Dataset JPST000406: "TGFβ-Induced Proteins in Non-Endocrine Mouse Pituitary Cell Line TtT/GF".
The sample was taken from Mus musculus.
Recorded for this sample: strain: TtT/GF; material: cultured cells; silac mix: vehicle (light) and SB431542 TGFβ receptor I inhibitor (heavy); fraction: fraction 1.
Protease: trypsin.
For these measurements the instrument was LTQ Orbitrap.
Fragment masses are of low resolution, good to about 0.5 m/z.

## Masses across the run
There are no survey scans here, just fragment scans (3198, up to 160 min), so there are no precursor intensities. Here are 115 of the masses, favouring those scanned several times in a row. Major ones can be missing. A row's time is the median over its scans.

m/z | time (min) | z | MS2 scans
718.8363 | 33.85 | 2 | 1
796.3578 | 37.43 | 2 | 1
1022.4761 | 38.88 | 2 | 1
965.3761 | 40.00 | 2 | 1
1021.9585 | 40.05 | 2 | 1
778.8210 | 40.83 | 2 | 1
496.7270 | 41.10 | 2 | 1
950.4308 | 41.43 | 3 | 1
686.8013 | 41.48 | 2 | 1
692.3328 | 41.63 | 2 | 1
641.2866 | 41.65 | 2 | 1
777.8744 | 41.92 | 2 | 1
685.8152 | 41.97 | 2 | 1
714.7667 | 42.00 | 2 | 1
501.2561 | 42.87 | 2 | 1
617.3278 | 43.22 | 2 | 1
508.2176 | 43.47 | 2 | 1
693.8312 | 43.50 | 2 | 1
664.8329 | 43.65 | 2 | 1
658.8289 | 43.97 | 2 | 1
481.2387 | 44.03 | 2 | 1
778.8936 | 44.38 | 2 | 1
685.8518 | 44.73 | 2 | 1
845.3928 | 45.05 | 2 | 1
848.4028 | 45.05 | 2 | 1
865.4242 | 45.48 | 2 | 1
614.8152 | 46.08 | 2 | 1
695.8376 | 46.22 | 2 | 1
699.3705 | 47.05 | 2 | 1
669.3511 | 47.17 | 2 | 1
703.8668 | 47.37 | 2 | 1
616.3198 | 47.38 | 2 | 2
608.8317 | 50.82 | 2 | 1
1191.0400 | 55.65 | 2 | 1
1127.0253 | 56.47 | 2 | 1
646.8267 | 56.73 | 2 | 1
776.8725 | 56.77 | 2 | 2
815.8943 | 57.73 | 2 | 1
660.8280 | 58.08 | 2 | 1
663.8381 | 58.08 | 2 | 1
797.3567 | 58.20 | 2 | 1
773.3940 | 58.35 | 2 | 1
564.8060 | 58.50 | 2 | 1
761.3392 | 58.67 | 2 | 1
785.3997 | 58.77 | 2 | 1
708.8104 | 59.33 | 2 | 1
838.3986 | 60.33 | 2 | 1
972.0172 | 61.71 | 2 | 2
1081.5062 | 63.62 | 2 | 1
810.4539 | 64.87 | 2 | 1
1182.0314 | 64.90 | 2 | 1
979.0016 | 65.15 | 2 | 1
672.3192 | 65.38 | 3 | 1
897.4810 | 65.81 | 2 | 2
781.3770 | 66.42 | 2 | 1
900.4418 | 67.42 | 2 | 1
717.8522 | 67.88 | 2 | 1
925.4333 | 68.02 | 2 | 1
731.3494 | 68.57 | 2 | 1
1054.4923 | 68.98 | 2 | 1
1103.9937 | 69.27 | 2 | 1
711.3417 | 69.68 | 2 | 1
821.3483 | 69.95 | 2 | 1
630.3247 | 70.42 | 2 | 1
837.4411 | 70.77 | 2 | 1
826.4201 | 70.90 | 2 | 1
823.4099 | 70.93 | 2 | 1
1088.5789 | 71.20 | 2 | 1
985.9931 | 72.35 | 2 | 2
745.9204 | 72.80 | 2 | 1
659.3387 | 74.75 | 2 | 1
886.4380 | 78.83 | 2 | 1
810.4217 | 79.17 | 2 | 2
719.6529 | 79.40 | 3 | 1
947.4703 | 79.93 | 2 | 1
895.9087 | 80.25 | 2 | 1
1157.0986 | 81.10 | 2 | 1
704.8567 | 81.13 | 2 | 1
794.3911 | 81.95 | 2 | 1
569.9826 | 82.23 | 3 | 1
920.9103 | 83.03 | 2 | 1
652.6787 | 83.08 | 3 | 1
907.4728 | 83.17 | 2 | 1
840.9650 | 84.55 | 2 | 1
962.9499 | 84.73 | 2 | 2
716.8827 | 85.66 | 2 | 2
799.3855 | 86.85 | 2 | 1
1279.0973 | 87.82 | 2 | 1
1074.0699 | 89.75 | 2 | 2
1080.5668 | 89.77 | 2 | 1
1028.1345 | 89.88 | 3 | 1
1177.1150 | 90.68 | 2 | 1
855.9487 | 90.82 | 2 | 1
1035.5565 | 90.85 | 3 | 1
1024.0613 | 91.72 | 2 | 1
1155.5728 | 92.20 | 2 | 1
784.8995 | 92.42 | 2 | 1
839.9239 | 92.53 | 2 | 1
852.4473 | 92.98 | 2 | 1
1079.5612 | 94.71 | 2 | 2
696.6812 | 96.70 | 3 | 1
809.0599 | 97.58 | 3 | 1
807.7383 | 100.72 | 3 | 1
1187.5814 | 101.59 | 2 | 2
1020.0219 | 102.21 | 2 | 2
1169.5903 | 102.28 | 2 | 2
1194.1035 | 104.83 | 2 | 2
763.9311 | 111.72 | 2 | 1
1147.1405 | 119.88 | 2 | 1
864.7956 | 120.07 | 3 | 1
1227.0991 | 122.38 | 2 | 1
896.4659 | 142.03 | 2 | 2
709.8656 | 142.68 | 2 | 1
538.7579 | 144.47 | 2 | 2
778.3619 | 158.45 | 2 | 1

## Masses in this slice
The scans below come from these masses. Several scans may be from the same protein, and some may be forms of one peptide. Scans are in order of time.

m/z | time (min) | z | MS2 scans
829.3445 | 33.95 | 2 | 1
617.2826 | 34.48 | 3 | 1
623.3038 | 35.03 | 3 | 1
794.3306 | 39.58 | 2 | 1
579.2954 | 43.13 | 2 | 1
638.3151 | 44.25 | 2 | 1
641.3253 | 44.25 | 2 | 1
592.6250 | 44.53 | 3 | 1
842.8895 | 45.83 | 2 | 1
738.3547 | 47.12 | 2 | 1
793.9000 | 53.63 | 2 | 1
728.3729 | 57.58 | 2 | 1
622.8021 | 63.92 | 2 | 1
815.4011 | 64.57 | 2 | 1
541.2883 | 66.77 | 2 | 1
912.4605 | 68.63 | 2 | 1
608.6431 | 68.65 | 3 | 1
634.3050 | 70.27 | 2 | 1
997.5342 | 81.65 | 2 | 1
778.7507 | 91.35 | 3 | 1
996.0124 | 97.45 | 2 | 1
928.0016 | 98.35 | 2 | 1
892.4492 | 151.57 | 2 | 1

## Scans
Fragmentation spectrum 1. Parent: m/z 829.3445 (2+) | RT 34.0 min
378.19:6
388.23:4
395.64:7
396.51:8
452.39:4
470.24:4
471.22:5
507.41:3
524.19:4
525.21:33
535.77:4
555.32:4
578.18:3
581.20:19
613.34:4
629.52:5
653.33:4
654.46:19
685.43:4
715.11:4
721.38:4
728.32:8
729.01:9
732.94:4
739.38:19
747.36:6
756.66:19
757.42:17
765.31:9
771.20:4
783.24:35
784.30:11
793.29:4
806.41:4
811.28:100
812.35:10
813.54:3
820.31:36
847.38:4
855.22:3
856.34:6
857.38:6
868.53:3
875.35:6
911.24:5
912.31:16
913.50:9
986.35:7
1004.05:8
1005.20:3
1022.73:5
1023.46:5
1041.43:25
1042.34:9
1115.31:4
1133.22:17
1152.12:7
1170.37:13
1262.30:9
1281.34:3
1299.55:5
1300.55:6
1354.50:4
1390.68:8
Peptide matches:
#1 AGTEEEEEEEEQSR(+6.02) (confidence 99%)
From: Proteasome assembly chaperone 1 (Psmg1, Q9JK23)
Peak labels: 820.31 precursor-H2O(2+); 783.24 y6; 525.21 y4; 1041.43 y8; 654.46 y5; 1133.22 b10; 912.31 y7; 1170.37 y9; 784.30 y6 isotope; 1262.30 b11; 765.31 y6-H2O or y12(2+); 1042.34 y8 isotope; 913.50 y7 isotope; 1004.05 b9; 728.32 b7-H2O; 986.35 b9-H2O; 378.19 y3-H2O; 875.35 b8; 1299.55 y10; 1023.46 y8-H2O; 1115.31 b10-H2O; 470.24 b5-H2O; 1005.20 b9 isotope; 1281.34 y10-H2O

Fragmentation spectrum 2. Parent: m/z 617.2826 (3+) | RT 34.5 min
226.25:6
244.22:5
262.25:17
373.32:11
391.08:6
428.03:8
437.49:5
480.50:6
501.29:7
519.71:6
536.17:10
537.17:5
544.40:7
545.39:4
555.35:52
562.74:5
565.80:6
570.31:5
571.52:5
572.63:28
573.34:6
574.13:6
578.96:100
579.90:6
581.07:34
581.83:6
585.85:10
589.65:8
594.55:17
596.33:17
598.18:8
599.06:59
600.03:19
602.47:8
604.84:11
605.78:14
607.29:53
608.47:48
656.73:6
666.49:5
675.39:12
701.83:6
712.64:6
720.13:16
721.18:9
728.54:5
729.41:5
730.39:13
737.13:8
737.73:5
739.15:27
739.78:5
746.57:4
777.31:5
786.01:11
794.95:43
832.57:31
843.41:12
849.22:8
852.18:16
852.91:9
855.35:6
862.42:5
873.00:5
Peptide matches:
#1 DAGEKDKEQELSEEDK (confidence 99%)
From: 26S proteasome non-ATPase regulatory subunit 2 (Psmd2, Q8VDM4)
Peak labels: 578.96 y15(3+); 607.29 y5; 555.35 y14(3+); 794.95 b14(2+); 832.57 y14(2+); 262.25 y2; 730.39 b13(2+) or y12-H2O(2+); 675.39 y11(2+); 843.41 b15-H2O(2+); 373.32 b4 or y3-H2O; 786.01 b14-H2O(2+); 849.22 y7; 565.80 b10(2+); 437.49 b8(2+)

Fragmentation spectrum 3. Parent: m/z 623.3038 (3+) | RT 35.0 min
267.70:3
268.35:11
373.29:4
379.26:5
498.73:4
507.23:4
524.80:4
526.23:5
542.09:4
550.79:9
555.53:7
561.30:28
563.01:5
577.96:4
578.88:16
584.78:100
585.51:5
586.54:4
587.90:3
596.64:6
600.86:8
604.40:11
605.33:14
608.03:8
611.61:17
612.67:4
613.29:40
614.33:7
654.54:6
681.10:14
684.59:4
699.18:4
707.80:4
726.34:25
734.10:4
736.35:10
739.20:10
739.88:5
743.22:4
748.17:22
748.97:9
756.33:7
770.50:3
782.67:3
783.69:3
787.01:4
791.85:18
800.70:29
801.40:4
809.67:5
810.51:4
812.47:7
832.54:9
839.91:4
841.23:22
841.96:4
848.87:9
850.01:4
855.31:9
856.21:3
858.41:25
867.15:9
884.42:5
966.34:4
Compared with scan 2, the neutral mass is about 18.06 Da heavier. Shifted by that mass, divided by the ion's charge: scan 2's y14(2+) to 841.23, y14(3+) to 561.30, y15(3+) to 584.78.
Peptide matches:
#1 DAGEK(+6.02)DK(+6.02)EQELSEEDK(+6.02) (confidence 99%)
From: 26S proteasome non-ATPase regulatory subunit 2 (Psmd2, Q8VDM4)
Peak labels: 584.78 y15(3+); 613.29 y5; 800.70 b14(2+); 561.30 y14(3+); 726.34 y6; 858.41 b15(2+); 841.23 y14(2+); 791.85 b14-H2O(2+); 605.33 b6-NH3; 268.35 y2; 604.40 b6-H2O; 736.35 b13(2+); 855.31 y7; 832.54 y14-H2O(2+); 614.33 y5 isotope; 756.33 b7; 526.23 y4; 856.21 y7 isotope

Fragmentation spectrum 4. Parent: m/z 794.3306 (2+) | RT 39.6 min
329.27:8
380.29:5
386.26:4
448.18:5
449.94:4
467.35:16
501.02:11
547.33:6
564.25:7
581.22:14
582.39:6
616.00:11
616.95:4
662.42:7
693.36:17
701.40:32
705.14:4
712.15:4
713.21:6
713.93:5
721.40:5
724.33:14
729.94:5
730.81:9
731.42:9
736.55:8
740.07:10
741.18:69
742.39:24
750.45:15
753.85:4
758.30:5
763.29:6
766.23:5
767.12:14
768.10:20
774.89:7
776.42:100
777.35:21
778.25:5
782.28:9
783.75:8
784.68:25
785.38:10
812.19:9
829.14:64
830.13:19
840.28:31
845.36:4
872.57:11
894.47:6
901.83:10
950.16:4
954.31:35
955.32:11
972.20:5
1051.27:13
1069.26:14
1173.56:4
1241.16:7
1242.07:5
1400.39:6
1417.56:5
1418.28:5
Peptide matches:
#1 EGC(+57.02)GDDNVC(+57.02)NSNLK(+6.02) (confidence 99%)
From: Integrin alpha-6 (Itga6, Q61739)
Peak labels: 741.18 y6; 829.14 b8-H2O; 954.31 y8; 701.40 y12(2+); 840.28 y7; 467.35 y4; 581.22 y5; 1069.26 y9; 1051.27 y9-H2O; 955.32 y8 isotope; 616.00 b6-H2O; 501.02 b5-H2O; 785.38 precursor-H2O(2+); 564.25 y5-NH3; 582.39 y5 isotope; 1418.28 b13-NH3; 380.29 y3; 616.95 b6-H2O isotope

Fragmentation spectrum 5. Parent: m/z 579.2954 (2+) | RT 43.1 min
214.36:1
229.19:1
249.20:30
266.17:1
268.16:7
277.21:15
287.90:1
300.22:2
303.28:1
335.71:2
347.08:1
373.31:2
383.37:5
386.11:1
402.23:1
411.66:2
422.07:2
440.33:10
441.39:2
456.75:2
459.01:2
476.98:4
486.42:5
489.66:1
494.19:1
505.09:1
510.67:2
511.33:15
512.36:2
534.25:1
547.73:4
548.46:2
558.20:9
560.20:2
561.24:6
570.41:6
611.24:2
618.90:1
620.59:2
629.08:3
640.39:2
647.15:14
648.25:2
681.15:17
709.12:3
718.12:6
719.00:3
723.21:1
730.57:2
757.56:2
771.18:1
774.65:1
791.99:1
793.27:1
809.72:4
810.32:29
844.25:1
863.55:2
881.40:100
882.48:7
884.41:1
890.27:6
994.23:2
Peptide matches:
#1 YLAEVAAGDDK(+6.02) (confidence 99%)
From: 14-3-3 protein zeta/delta (Ywhaz, P63101)
Peak labels: 881.40 y9; 249.20 a2; 810.32 y8; 681.15 y7; 511.33 y5; 277.21 b2; 647.15 b6; 440.33 y4; 558.20 b5-H2O; 882.48 y9 isotope; 268.16 y2; 570.41 precursor-H2O(2+); 890.27 b9; 383.37 y3; 512.36 y5 isotope; 459.01 b4-H2O; 648.25 b6 isotope; 441.39 y4 isotope

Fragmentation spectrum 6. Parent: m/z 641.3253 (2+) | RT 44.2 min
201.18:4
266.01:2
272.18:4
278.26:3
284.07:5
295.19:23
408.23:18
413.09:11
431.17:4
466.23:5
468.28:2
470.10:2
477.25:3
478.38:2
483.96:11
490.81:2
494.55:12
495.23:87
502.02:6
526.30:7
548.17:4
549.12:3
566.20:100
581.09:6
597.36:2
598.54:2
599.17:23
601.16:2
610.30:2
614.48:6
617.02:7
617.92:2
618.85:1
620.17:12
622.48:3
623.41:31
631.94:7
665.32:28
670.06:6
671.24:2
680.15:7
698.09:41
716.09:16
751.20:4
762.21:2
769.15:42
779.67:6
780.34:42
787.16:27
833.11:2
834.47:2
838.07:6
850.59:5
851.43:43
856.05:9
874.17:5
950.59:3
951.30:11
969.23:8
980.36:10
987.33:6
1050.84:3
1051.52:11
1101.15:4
Peptide matches:
#1 ETAEADVASLNR(+6.02) (confidence 99%)
From: a variant or close relative of Tropomyosin alpha-1 chain (Tpm1, P58771)
Peak labels: 566.20 y5; 495.23 y4; 851.43 y8; 769.15 b8-H2O; 780.34 y7; 698.09 b7-H2O; 665.32 y6; 787.16 b8; 599.17 b6-H2O; 295.19 y2; 408.23 y3; 716.09 b7; 1051.52 y10; 483.96 b5-H2O; 413.09 b4-H2O; 980.36 y9; 969.23 b10-H2O; 617.02 b6; 526.30 y10(2+); 987.33 b10; 502.02 b5; 874.17 b9; 284.07 b3-H2O; 431.17 b4; 548.17 y5-H2O; 477.25 y4-H2O; 490.81 y9(2+); 617.92 b6 isotope

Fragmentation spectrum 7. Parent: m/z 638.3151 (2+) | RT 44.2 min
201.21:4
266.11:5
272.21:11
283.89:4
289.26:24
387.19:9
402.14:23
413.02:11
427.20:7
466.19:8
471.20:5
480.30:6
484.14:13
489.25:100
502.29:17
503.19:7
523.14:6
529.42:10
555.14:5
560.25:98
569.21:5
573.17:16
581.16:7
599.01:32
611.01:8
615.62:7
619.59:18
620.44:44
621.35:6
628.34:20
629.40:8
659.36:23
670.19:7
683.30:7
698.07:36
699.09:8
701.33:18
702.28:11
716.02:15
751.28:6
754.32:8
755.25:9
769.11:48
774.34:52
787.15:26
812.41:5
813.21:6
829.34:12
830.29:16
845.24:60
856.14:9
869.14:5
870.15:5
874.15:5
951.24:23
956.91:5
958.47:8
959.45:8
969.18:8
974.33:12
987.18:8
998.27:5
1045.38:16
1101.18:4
Against scan 6, this peptide measures about 6.02 Da lighter. Shared peaks include that scan's b5, b7, b8, b9 and b10. Moved by the same mass: scan 6's y2 to 289.26, y3 to 402.14, y4 to 489.25, y5 to 560.25, y6 to 659.36.
Peptide matches:
#1 ETAEADVASLNR (confidence 99%)
From: a variant or close relative of Tropomyosin alpha-1 chain (Tpm1, P58771)
Peak labels: 489.25 y4; 560.25 y5; 845.24 y8; 774.34 y7; 769.11 b8-H2O; 698.07 b7-H2O; 599.01 b6-H2O; 787.15 b8; 289.26 y2; 402.14 y3; 659.36 y6; 502.29 b5; 1045.38 y10; 716.02 b7; 484.14 b5-H2O; 974.33 y9; 413.02 b4-H2O; 856.14 b9-H2O; 699.09 b7-H2O isotope; 987.18 b10; 503.19 b5 isotope; 523.14 y10(2+); 874.15 b9; 471.20 y4-H2O

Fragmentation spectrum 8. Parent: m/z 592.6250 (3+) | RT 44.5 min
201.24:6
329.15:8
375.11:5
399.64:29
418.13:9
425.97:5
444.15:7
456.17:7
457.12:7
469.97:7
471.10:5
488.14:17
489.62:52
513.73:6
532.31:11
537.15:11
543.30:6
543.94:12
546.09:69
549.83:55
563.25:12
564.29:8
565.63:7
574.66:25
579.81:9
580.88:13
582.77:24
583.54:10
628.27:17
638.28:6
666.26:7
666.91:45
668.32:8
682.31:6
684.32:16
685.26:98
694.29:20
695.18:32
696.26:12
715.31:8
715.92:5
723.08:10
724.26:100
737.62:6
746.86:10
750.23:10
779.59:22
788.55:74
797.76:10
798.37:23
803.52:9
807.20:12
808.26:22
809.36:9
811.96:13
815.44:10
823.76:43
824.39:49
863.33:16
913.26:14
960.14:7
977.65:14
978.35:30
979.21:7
Peptide matches:
#1 GAAEDGDK(+6.02)LDIGNTEMK(+6.02) (confidence 99%)
From: B-cell receptor-associated protein 31 (Bcap31, Q61335)
Peak labels: 724.26 y13(2+); 685.26 y6; 788.55 y14(2+); 546.09 b11(2+); 549.83 y15(3+); 489.62 b10(2+); 824.39 y15(2+); 666.91 y12(2+); 978.35 b10; 399.64 y7(2+); 574.66 b12(2+); 798.37 y7; 628.27 y5; 863.33 b9; 913.26 y8; 580.88 y10(2+); 537.15 b11-H2O(2+); 815.44 y15-H2O(2+); 746.86 b15(2+); 750.23 b8; 803.52 b16-H2O(2+); 715.31 y13-H2O(2+); 329.15 b4; 979.21 b10 isotope; 444.15 b5; 513.73 y9(2+); 682.31 b14(2+); 638.28 y11(2+)

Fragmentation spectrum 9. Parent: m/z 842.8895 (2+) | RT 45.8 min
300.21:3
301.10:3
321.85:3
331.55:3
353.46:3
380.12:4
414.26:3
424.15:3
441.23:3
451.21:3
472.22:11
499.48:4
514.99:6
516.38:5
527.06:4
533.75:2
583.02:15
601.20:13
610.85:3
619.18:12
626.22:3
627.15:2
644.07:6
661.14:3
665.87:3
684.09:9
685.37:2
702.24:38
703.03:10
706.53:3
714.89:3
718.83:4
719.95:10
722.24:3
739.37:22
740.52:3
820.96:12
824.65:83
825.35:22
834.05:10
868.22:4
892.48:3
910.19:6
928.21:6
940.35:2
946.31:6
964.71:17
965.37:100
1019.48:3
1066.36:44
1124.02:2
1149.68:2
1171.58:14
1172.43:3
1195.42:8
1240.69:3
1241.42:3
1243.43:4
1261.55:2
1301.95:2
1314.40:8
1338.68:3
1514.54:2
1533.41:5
Peptide matches:
#1 ETDGSETPEPFAAEAK(+6.02) (confidence 90%)
From: Staphylococcal nuclease domain-containing protein 1 (Snd1, Q78PY7)
Peak labels: 965.37 y9; 1066.36 y10; 702.24 b7-H2O; 739.37 y7; 601.20 b6-H2O; 619.18 b6; 472.22 b5-H2O; 719.95 b7; 834.05 precursor-H2O(2+); 1195.42 y11; 1314.40 b13-H2O; 946.31 b9; 928.21 b9-H2O; 1243.43 b12-H2O; 868.22 y8; 740.52 y7 isotope; 722.24 y7-NH3; 424.15 y4; 1261.55 b12; 1514.54 b15-H2O; 533.75 y10(2+)

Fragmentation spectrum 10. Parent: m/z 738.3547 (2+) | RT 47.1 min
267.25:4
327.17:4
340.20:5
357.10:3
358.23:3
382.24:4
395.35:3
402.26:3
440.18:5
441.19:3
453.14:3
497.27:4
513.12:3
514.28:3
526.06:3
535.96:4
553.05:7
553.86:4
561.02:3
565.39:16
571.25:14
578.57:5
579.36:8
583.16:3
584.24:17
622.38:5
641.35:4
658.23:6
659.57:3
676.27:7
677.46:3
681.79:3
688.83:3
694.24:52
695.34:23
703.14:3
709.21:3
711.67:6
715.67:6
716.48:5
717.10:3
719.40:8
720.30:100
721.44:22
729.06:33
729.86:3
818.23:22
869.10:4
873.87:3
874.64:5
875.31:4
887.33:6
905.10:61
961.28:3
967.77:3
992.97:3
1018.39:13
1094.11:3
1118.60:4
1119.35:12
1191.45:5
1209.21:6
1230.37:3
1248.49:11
Peptide matches:
#1 LNETLSSFSDDNK(+6.02) (confidence 99%)
From: Ubiquitin carboxyl-terminal hydrolase 47 (Usp47, Q8BY87)
Peak labels: 905.10 y8; 729.06 precursor-H2O(2+); 818.23 y7; 584.24 y5; 571.25 b5; 1018.39 y9; 1119.35 y10; 1248.49 y11; 658.23 b6; 887.33 y8-H2O; 440.18 b4-H2O; 1191.45 b11-H2O; 340.20 b3-NH3; 382.24 y3; 497.27 y4; 875.31 b8-NH3; 961.28 b9-H2O; 453.14 y8(2+); 357.10 b3; 1230.37 y11-H2O; 681.79 y12(2+)

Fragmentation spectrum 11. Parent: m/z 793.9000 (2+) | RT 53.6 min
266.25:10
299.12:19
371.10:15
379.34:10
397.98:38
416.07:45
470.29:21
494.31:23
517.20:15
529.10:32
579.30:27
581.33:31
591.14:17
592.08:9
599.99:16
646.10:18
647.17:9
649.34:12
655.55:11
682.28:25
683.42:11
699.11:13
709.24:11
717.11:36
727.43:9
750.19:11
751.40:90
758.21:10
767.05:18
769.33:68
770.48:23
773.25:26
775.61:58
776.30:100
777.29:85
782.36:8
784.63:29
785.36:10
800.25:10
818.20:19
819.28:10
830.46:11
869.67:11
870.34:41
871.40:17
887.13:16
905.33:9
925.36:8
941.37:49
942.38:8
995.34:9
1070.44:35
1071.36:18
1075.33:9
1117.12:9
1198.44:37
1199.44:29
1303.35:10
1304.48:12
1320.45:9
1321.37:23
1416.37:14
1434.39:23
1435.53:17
Peptide matches:
#1 DSSVQEATSTSDILK(+6.02) (confidence 99%)
From: Serine/arginine repetitive matrix protein 1 (Srrm1, Q52KI8)
Peak labels: 769.33 y7; 941.37 y9; 870.34 y8; 1198.44 y11; 717.11 b7; 1070.44 y10; 581.33 y5; 1199.44 y11 isotope; 784.63 precursor-H2O(2+); 682.28 y6; 494.31 y4; 1321.37 b13; 1434.39 b14; 770.48 y7 isotope; 818.20 b8; 1071.36 y10 isotope; 646.10 b6; 871.40 y8 isotope; 1435.53 b14 isotope; 371.10 b4-H2O; 517.20 b5; 699.11 b7-H2O; 1304.48 b13-NH3; 649.34 y12(2+); 683.42 y6 isotope; 800.25 b8-H2O; 1303.35 b13-H2O; 819.28 b8 isotope; 647.17 b6 isotope; 905.33 b9; 1075.33 b11-H2O; 942.38 y9 isotope

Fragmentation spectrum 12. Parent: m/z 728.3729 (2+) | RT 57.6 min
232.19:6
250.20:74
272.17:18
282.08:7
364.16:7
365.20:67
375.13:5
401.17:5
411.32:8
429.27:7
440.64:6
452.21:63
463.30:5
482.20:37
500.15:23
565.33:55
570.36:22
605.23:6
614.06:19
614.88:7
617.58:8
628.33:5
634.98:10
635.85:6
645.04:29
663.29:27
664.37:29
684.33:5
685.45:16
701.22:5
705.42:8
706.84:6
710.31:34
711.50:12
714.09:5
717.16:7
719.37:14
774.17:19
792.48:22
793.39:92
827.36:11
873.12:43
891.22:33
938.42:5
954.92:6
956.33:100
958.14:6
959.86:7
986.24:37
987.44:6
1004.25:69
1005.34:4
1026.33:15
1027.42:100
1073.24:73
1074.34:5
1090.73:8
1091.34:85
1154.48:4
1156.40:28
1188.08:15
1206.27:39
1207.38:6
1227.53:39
Peptide matches:
#1 EVAEAYEVLSDPK(+6.02) (confidence 99%)
From: DnaJ homolog subfamily B member 4 (Dnajb4, Q9D832)
Peak labels: 1027.42 y9; 956.33 y8; 793.39 y7; 1091.34 b10; 250.20 y2; 1004.25 b9; 365.20 y3; 452.21 y4; 565.33 y5; 1227.53 y11; 1206.27 b11; 482.20 b5-H2O; 891.22 b8; 664.37 y6; 645.04 b6-H2O; 1156.40 y10; 663.29 b6; 500.15 b5; 792.48 b7; 774.17 b7-H2O; 272.17 a3; 719.37 precursor-H2O(2+); 282.08 b3-H2O; 429.27 b4; 1207.38 b11 isotope; 232.19 y2-H2O; 938.42 y8-H2O; 401.17 a4; 1005.34 b9 isotope

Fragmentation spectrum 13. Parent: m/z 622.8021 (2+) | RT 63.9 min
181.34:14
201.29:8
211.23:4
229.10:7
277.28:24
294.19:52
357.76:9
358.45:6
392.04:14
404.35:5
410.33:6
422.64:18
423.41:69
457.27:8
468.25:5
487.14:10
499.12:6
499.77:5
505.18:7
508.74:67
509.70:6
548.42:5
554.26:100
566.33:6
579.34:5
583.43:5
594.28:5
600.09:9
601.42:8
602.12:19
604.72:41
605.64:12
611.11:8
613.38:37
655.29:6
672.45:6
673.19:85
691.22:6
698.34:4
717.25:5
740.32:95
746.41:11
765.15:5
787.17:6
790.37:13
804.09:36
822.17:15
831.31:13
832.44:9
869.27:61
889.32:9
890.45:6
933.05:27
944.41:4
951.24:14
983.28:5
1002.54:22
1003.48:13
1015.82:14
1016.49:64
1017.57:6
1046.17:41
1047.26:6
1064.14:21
Peptide matches:
#1 EVFEDAMEIR(+6.02) (confidence 99%)
From: Nucleolin (Ncl, P09405)
Peak labels: 554.26 y4; 740.32 y6; 673.19 b6-H2O; 423.41 y3; 508.74 y8(2+); 1016.49 y8; 869.27 y7; 294.19 y2; 613.38 precursor-H2O(2+); 277.28 y2-NH3; 602.12 b5-H2O; 822.17 b7; 951.24 b8; 181.34 y1; 487.14 b4-H2O; 229.10 b2; 505.18 b4; 1017.57 y8 isotope; 691.22 b6; 211.23 b2-H2O

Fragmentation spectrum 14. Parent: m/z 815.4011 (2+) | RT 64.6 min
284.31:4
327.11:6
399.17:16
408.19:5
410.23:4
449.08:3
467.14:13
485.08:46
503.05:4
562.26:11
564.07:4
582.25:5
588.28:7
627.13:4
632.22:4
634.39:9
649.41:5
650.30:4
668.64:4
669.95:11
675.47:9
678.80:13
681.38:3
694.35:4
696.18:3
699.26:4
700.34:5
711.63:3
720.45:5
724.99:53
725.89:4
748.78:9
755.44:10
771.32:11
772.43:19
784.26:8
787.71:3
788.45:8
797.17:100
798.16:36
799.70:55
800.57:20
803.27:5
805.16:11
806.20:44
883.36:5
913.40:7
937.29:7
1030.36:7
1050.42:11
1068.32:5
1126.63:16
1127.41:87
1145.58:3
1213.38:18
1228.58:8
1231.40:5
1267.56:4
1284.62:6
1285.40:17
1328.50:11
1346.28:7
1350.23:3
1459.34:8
Peptide matches:
#1 DGTAGTPNLQLYDMK(+6.02) (confidence 99%)
From: Eukaryotic translation initiation factor 2A (Eif2a, Q8BJW6)
Peak labels: 1127.41 y9; 485.08 b6-H2O; 806.20 precursor-H2O(2+); 1213.38 b12-H2O; 1285.40 y11; 399.17 y3; 678.80 y12(2+); 562.26 y4; 669.95 y12-H2O(2+); 1328.50 b13-H2O; 1050.42 b11-H2O; 634.39 y11-H2O(2+); 748.78 y14-H2O(2+); 675.47 y5; 1228.58 y10; 937.29 b10-H2O; 1030.36 y8; 327.11 b4-H2O; 803.27 y6; 1231.40 b12; 1068.32 b11; 582.25 b7-H2O; 503.05 b6; 1267.56 y11-H2O; 284.31 y2; 696.18 b8-H2O

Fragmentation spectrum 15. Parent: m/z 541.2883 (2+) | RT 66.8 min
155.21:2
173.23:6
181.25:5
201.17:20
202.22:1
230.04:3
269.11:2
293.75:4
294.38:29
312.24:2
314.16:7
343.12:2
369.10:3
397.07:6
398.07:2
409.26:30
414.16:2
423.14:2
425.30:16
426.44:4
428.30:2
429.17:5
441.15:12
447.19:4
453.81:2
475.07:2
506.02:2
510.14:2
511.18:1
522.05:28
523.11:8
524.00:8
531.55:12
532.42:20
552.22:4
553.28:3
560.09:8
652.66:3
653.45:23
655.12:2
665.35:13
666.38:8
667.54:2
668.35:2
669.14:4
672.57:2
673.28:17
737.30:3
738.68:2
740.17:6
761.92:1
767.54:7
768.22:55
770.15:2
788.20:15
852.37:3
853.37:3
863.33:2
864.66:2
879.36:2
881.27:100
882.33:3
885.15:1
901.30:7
Peptide matches:
#1 AEIDMLDIR(+6.02) (confidence 99%)
From: Annexin A4 (Anxa4, P97429)
Peak labels: 881.27 y7; 768.22 y6; 409.26 y3; 294.38 y2; 522.05 y4; 653.45 y5; 532.42 precursor-H2O(2+); 201.17 b2; 673.28 b6; 788.20 b7; 441.15 y7(2+); 523.11 y4 isotope; 560.09 b5; 901.30 b8; 314.16 b3; 429.17 b4; 181.25 y1; 882.33 y7 isotope; 770.15 b7-H2O

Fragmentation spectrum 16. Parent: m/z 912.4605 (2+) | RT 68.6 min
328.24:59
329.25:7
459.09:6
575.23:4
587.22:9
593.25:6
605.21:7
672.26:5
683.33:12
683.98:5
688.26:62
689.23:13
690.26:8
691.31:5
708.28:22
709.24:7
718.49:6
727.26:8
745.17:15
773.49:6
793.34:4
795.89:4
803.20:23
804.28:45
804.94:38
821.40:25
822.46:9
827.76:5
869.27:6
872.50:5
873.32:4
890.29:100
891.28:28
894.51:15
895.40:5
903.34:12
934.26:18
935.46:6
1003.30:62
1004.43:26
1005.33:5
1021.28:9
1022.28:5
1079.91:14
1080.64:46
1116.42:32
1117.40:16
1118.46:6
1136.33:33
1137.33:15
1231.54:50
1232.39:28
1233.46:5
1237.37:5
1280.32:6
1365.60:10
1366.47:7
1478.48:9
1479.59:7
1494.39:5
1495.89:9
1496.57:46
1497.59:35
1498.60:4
Peptide matches:
#1 TDLEK(+6.02)DIISDTSGDFR(+6.02) (confidence 99%)
From: Annexin A2 (Anxa2, P07356)
Peak labels: 890.29 y8; 688.26 y6; 1003.30 y9; 328.24 y2; 1231.54 y11; 1496.57 b14; 804.28 y14(2+) or b7-NH3; 1497.59 b14 isotope; 1136.33 b10; 1116.42 y10; 891.28 y8 isotope; 1232.39 y11 isotope; 821.40 b7; 803.20 y7; 708.28 b6; 934.26 b8; 1117.40 y10 isotope; 1137.33 b10 isotope; 689.23 y6 isotope; 683.33 y12(2+); 903.34 precursor-H2O(2+); 1365.60 y12; 1478.48 b14-H2O; 822.46 b7 isotope; 1021.28 b9; 587.22 y5; 1366.47 y12 isotope; 709.24 b6 isotope; 935.46 b8 isotope; 459.09 b4; 593.25 b5; 1022.28 b9 isotope; 1237.37 b11; 575.23 b5-H2O; 793.34 a7

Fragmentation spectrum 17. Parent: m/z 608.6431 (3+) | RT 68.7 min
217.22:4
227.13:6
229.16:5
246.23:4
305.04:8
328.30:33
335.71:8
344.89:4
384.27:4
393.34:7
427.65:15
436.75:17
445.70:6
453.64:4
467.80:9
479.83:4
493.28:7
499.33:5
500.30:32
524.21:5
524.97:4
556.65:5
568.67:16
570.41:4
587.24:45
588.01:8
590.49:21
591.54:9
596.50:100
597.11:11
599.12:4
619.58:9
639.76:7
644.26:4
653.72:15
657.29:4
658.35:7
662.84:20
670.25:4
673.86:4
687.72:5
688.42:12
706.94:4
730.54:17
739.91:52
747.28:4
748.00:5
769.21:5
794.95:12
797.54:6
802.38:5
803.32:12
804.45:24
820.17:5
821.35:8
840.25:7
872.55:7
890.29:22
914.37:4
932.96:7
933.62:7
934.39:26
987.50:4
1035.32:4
The same neutral mass as scan 16, in a different charge state and at about the same time. The peaks in common include scan 16's b7, b8, y2, y5, y6, y7 and y8.
Peptide matches:
#1 TDLEK(+6.02)DIISDTSGDFR(+6.02) (confidence 99%)
From: Annexin A2 (Anxa2, P07356)
Peak labels: 739.91 b14-H2O(2+); 587.24 y5; 328.30 y2; 500.30 y4; 934.39 b8; 804.45 y14(2+) or b7-NH3; 890.29 y8; 662.84 b12(2+); 436.75 y8-H2O(2+); 568.67 b10(2+); 653.72 b12-H2O(2+); 688.42 y6; 803.32 y7; 467.80 b8(2+); 619.58 b11(2+); 821.35 b7; 445.70 y8(2+); 748.00 y13(2+); 217.22 b2; 670.25 y6-H2O

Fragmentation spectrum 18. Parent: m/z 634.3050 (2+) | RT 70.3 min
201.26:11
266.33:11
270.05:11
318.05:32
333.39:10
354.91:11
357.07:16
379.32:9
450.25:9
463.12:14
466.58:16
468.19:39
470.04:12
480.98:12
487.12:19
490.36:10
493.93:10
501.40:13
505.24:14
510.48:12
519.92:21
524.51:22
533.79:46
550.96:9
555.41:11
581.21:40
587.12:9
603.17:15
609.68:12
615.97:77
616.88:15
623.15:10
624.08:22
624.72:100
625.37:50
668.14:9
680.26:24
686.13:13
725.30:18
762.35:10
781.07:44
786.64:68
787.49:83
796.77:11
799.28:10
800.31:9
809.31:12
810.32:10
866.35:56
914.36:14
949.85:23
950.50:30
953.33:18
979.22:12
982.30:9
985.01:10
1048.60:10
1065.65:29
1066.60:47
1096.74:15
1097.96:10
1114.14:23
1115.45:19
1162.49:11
Peptide matches:
#1 DSDYYNMLLK(+6.02) (confidence 99%)
From: AP-2 complex subunit beta (Ap2b1, Q9DBG3)
Peak labels: 787.49 y6; 625.37 precursor-H2O(2+); 318.05 b3; 950.50 y7; 1065.65 y8; 1115.45 b9; 463.12 b4-H2O; 510.48 y4; 480.98 b4; 266.33 y2; 379.32 y3

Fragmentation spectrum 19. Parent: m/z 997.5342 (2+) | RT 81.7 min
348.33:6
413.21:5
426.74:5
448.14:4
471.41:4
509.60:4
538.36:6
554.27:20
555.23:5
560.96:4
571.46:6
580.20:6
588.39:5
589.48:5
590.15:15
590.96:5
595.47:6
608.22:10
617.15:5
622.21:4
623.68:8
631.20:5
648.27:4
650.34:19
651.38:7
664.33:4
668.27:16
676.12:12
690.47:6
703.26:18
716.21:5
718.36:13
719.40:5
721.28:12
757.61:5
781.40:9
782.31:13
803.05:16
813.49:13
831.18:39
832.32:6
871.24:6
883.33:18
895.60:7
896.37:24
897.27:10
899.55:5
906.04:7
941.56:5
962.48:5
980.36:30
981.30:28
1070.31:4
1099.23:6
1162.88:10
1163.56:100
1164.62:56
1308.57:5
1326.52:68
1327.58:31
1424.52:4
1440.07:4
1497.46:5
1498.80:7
Peptide matches:
#1 AIAELGIYPAVDPLDSTSR(+6.02) (confidence 85%)
From: ATP synthase F(1) complex catalytic subunit beta, mitochondrial (Atp5f1b, P56480)
Peak labels: 1163.56 y11; 1326.52 y12; 1164.62 y11 isotope; 831.18 b8; 1327.58 y12 isotope; 896.37 y8; 554.27 y5-NH3; 650.34 b7-H2O; 668.27 b7; 813.49 b8-H2O; 897.27 y8 isotope; 781.40 y7; 651.38 b7-H2O isotope; 832.32 b8 isotope; 1308.57 y12-H2O

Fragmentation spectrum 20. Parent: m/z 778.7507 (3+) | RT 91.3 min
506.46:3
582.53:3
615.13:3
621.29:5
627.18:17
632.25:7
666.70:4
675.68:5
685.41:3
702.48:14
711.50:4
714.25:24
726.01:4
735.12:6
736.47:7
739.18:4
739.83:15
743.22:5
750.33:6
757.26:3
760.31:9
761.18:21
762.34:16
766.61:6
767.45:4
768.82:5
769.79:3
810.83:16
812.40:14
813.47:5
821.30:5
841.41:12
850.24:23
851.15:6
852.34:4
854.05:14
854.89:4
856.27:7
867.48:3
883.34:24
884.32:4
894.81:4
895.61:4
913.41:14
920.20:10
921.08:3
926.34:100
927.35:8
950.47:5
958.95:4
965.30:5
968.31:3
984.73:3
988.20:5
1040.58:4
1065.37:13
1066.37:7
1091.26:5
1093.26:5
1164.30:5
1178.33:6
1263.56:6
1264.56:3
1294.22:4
Peptide matches:
#1 GPLLDDGALLQAVSAGAASPEFTK(+6.02) (confidence 99%)
From: Protein FAM98A (Fam98a, Q3TJZ6)
Peak labels: 714.25 y6; 627.18 y5; 810.83 b18(2+); 739.83 b16(2+); 913.41 y9; 702.48 b15-H2O(2+); 920.20 y19(2+); 856.27 y8; 1263.56 b13; 965.30 b10; 621.29 y13(2+); 739.18 b8; 1264.56 b13 isotope; 685.41 y14(2+)

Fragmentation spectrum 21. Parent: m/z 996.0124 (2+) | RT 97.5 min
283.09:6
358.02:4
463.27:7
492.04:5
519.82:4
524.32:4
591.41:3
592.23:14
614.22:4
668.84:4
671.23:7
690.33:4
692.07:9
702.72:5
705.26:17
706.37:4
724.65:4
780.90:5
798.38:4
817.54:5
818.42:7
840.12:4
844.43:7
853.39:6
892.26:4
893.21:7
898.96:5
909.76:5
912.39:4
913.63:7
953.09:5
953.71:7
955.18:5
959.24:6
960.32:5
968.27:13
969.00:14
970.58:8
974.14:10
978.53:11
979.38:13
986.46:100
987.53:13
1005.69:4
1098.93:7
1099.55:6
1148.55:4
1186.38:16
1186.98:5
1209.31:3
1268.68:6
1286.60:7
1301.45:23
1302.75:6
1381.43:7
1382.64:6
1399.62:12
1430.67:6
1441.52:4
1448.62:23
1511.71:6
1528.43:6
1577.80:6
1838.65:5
Peptide matches:
#1 IGDQEFDSLPALLEFYK(+6.02) (confidence 99%)
From: Adapter molecule crk (Crk, Q64010)
Peak labels: 986.46 y8; 1448.62 y12; 1301.45 y11; 705.26 y5; 1186.38 y10; 592.23 y4; 987.53 y8 isotope; 968.27 y8-H2O; 1399.62 b13; 1286.60 b12; 463.27 y3; 818.42 y6; 1577.80 y13; 1268.68 b12-H2O; 1511.71 b14-NH3; 1430.67 y12-H2O; 853.39 y14(2+); 1099.55 y9; 1838.65 b16; 690.33 b6; 706.37 y5 isotope; 892.26 b8

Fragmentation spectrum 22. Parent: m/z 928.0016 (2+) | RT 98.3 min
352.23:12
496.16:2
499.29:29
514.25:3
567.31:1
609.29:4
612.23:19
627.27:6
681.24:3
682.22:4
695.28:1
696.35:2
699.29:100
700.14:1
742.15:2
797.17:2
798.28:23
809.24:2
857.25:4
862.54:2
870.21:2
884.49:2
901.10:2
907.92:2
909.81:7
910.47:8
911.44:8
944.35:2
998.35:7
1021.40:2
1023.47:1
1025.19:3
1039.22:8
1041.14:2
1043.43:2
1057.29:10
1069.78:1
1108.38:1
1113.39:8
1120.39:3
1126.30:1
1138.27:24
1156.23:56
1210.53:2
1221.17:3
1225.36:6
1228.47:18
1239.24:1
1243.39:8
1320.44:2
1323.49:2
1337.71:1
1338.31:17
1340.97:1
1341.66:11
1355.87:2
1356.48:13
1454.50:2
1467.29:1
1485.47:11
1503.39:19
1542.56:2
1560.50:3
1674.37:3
Peptide matches:
#1 ATDLLLDDSLVSLFGNR(+6.02) (confidence 99%)
From: Peroxiredoxin-5, mitochondrial (Prdx5, P99029)
Peak labels: 699.29 y6; 1156.23 b11; 499.29 y4; 1138.27 b11-H2O; 798.28 y7; 1503.39 b14; 612.23 y5; 1228.47 y11; 1356.48 b13; 352.23 y3; 1341.66 y12; 1485.47 b14-H2O; 1057.29 b10; 911.44 y8; 1039.22 b10-H2O; 1113.39 y10; 1243.39 b12; 998.35 y9; 627.27 b6; 1225.36 b12-H2O; 682.22 y6-NH3; 609.29 b6-H2O; 857.25 b8; 1560.50 b15; 681.24 y6-H2O; 514.25 b5; 1542.56 b15-H2O; 944.35 b9; 742.15 b7; 1210.53 y11-H2O; 496.16 b5-H2O; 700.14 y6 isotope

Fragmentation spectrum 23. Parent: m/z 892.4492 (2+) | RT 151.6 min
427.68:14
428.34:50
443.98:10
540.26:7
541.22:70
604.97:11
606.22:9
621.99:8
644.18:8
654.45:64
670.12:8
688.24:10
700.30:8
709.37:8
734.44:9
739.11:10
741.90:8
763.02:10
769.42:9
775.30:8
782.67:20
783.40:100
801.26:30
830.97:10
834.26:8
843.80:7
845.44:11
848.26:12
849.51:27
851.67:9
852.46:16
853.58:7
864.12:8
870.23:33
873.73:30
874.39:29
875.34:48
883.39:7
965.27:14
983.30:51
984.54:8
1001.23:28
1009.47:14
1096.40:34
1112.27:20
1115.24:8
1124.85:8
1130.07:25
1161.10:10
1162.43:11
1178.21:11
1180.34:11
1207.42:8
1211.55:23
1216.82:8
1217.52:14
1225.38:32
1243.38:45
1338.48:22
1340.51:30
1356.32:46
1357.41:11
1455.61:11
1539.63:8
Peptide matches:
#1 GLGTDEDSLIEIIC(+57.02)SR(+6.02) (confidence 99%)
From: Annexin A2 (Anxa2, P07356)
Peak labels: 783.40 y6; 541.22 y4; 654.45 y5; 983.30 b10-H2O; 428.34 y3; 1356.32 b13; 1243.38 b12; 1096.40 y9; 870.23 b9-H2O; 1225.38 b12-H2O; 1340.51 y11; 1001.23 b10; 1211.55 y10; 1338.48 b13-H2O; 1112.27 b11-H2O; 1009.47 y8; 1357.41 b13 isotope; 1455.61 y12; 443.98 b5; 688.24 b7; 606.22 y10(2+); 864.12 y15(2+); 775.30 b8; 1539.63 y13-NH3; 670.12 b7-H2O; 883.39 precursor-H2O(2+)

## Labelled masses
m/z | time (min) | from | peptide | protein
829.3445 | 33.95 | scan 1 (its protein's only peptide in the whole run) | AGTEEEEEEEEQSR(+6.02) | Psmg1 (rests on one peptide)
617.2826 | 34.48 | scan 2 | DAGEKDKEQELSEEDK | Psmd2
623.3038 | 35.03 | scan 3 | DAGEK(+6.02)DK(+6.02)EQELSEEDK(+6.02) | Psmd2
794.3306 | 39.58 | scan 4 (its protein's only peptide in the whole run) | EGC(+57.02)GDDNVC(+57.02)NSNLK(+6.02) | Itga6 (rests on one peptide)
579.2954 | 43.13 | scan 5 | YLAEVAAGDDK(+6.02) | Ywhaz
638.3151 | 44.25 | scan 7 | ETAEADVASLNR | a variant or close relative of Tpm1
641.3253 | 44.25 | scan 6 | ETAEADVASLNR(+6.02) | a variant or close relative of Tpm1
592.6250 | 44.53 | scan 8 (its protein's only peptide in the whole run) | GAAEDGDK(+6.02)LDIGNTEMK(+6.02) | Bcap31 (rests on one peptide)
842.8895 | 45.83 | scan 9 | ETDGSETPEPFAAEAK(+6.02) | Snd1
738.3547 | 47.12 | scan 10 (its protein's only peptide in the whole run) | LNETLSSFSDDNK(+6.02) | Usp47 (rests on one peptide)
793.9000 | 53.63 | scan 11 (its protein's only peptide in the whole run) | DSSVQEATSTSDILK(+6.02) | Srrm1 (rests on one peptide)
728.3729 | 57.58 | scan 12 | EVAEAYEVLSDPK(+6.02) | Dnajb4
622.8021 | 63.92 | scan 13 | EVFEDAMEIR(+6.02) | Ncl
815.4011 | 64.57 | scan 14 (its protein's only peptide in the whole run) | DGTAGTPNLQLYDMK(+6.02) | Eif2a (rests on one peptide)
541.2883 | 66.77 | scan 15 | AEIDMLDIR(+6.02) | Anxa4
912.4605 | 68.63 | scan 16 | TDLEK(+6.02)DIISDTSGDFR(+6.02) | Anxa2
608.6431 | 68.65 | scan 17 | TDLEK(+6.02)DIISDTSGDFR(+6.02) | Anxa2
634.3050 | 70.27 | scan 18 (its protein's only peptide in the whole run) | DSDYYNMLLK(+6.02) | Ap2b1 (rests on one peptide)
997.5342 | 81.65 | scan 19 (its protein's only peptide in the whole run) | AIAELGIYPAVDPLDSTSR(+6.02) | Atp5f1b (rests on one peptide)
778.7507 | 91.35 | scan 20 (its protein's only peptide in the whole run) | GPLLDDGALLQAVSAGAASPEFTK(+6.02) | Fam98a (rests on one peptide)
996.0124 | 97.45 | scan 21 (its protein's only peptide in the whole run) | IGDQEFDSLPALLEFYK(+6.02) | Crk (rests on one peptide)
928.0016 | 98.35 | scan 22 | ATDLLLDDSLVSLFGNR(+6.02) | Prdx5
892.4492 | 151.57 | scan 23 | GLGTDEDSLIEIIC(+57.02)SR(+6.02) | Anxa2

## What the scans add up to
- Scans 16, 17 and 23: 2 peptides of Annexin A2 (Anxa2, P07356). These scans cover residues 120-135 and 153-168 of its 339 residues.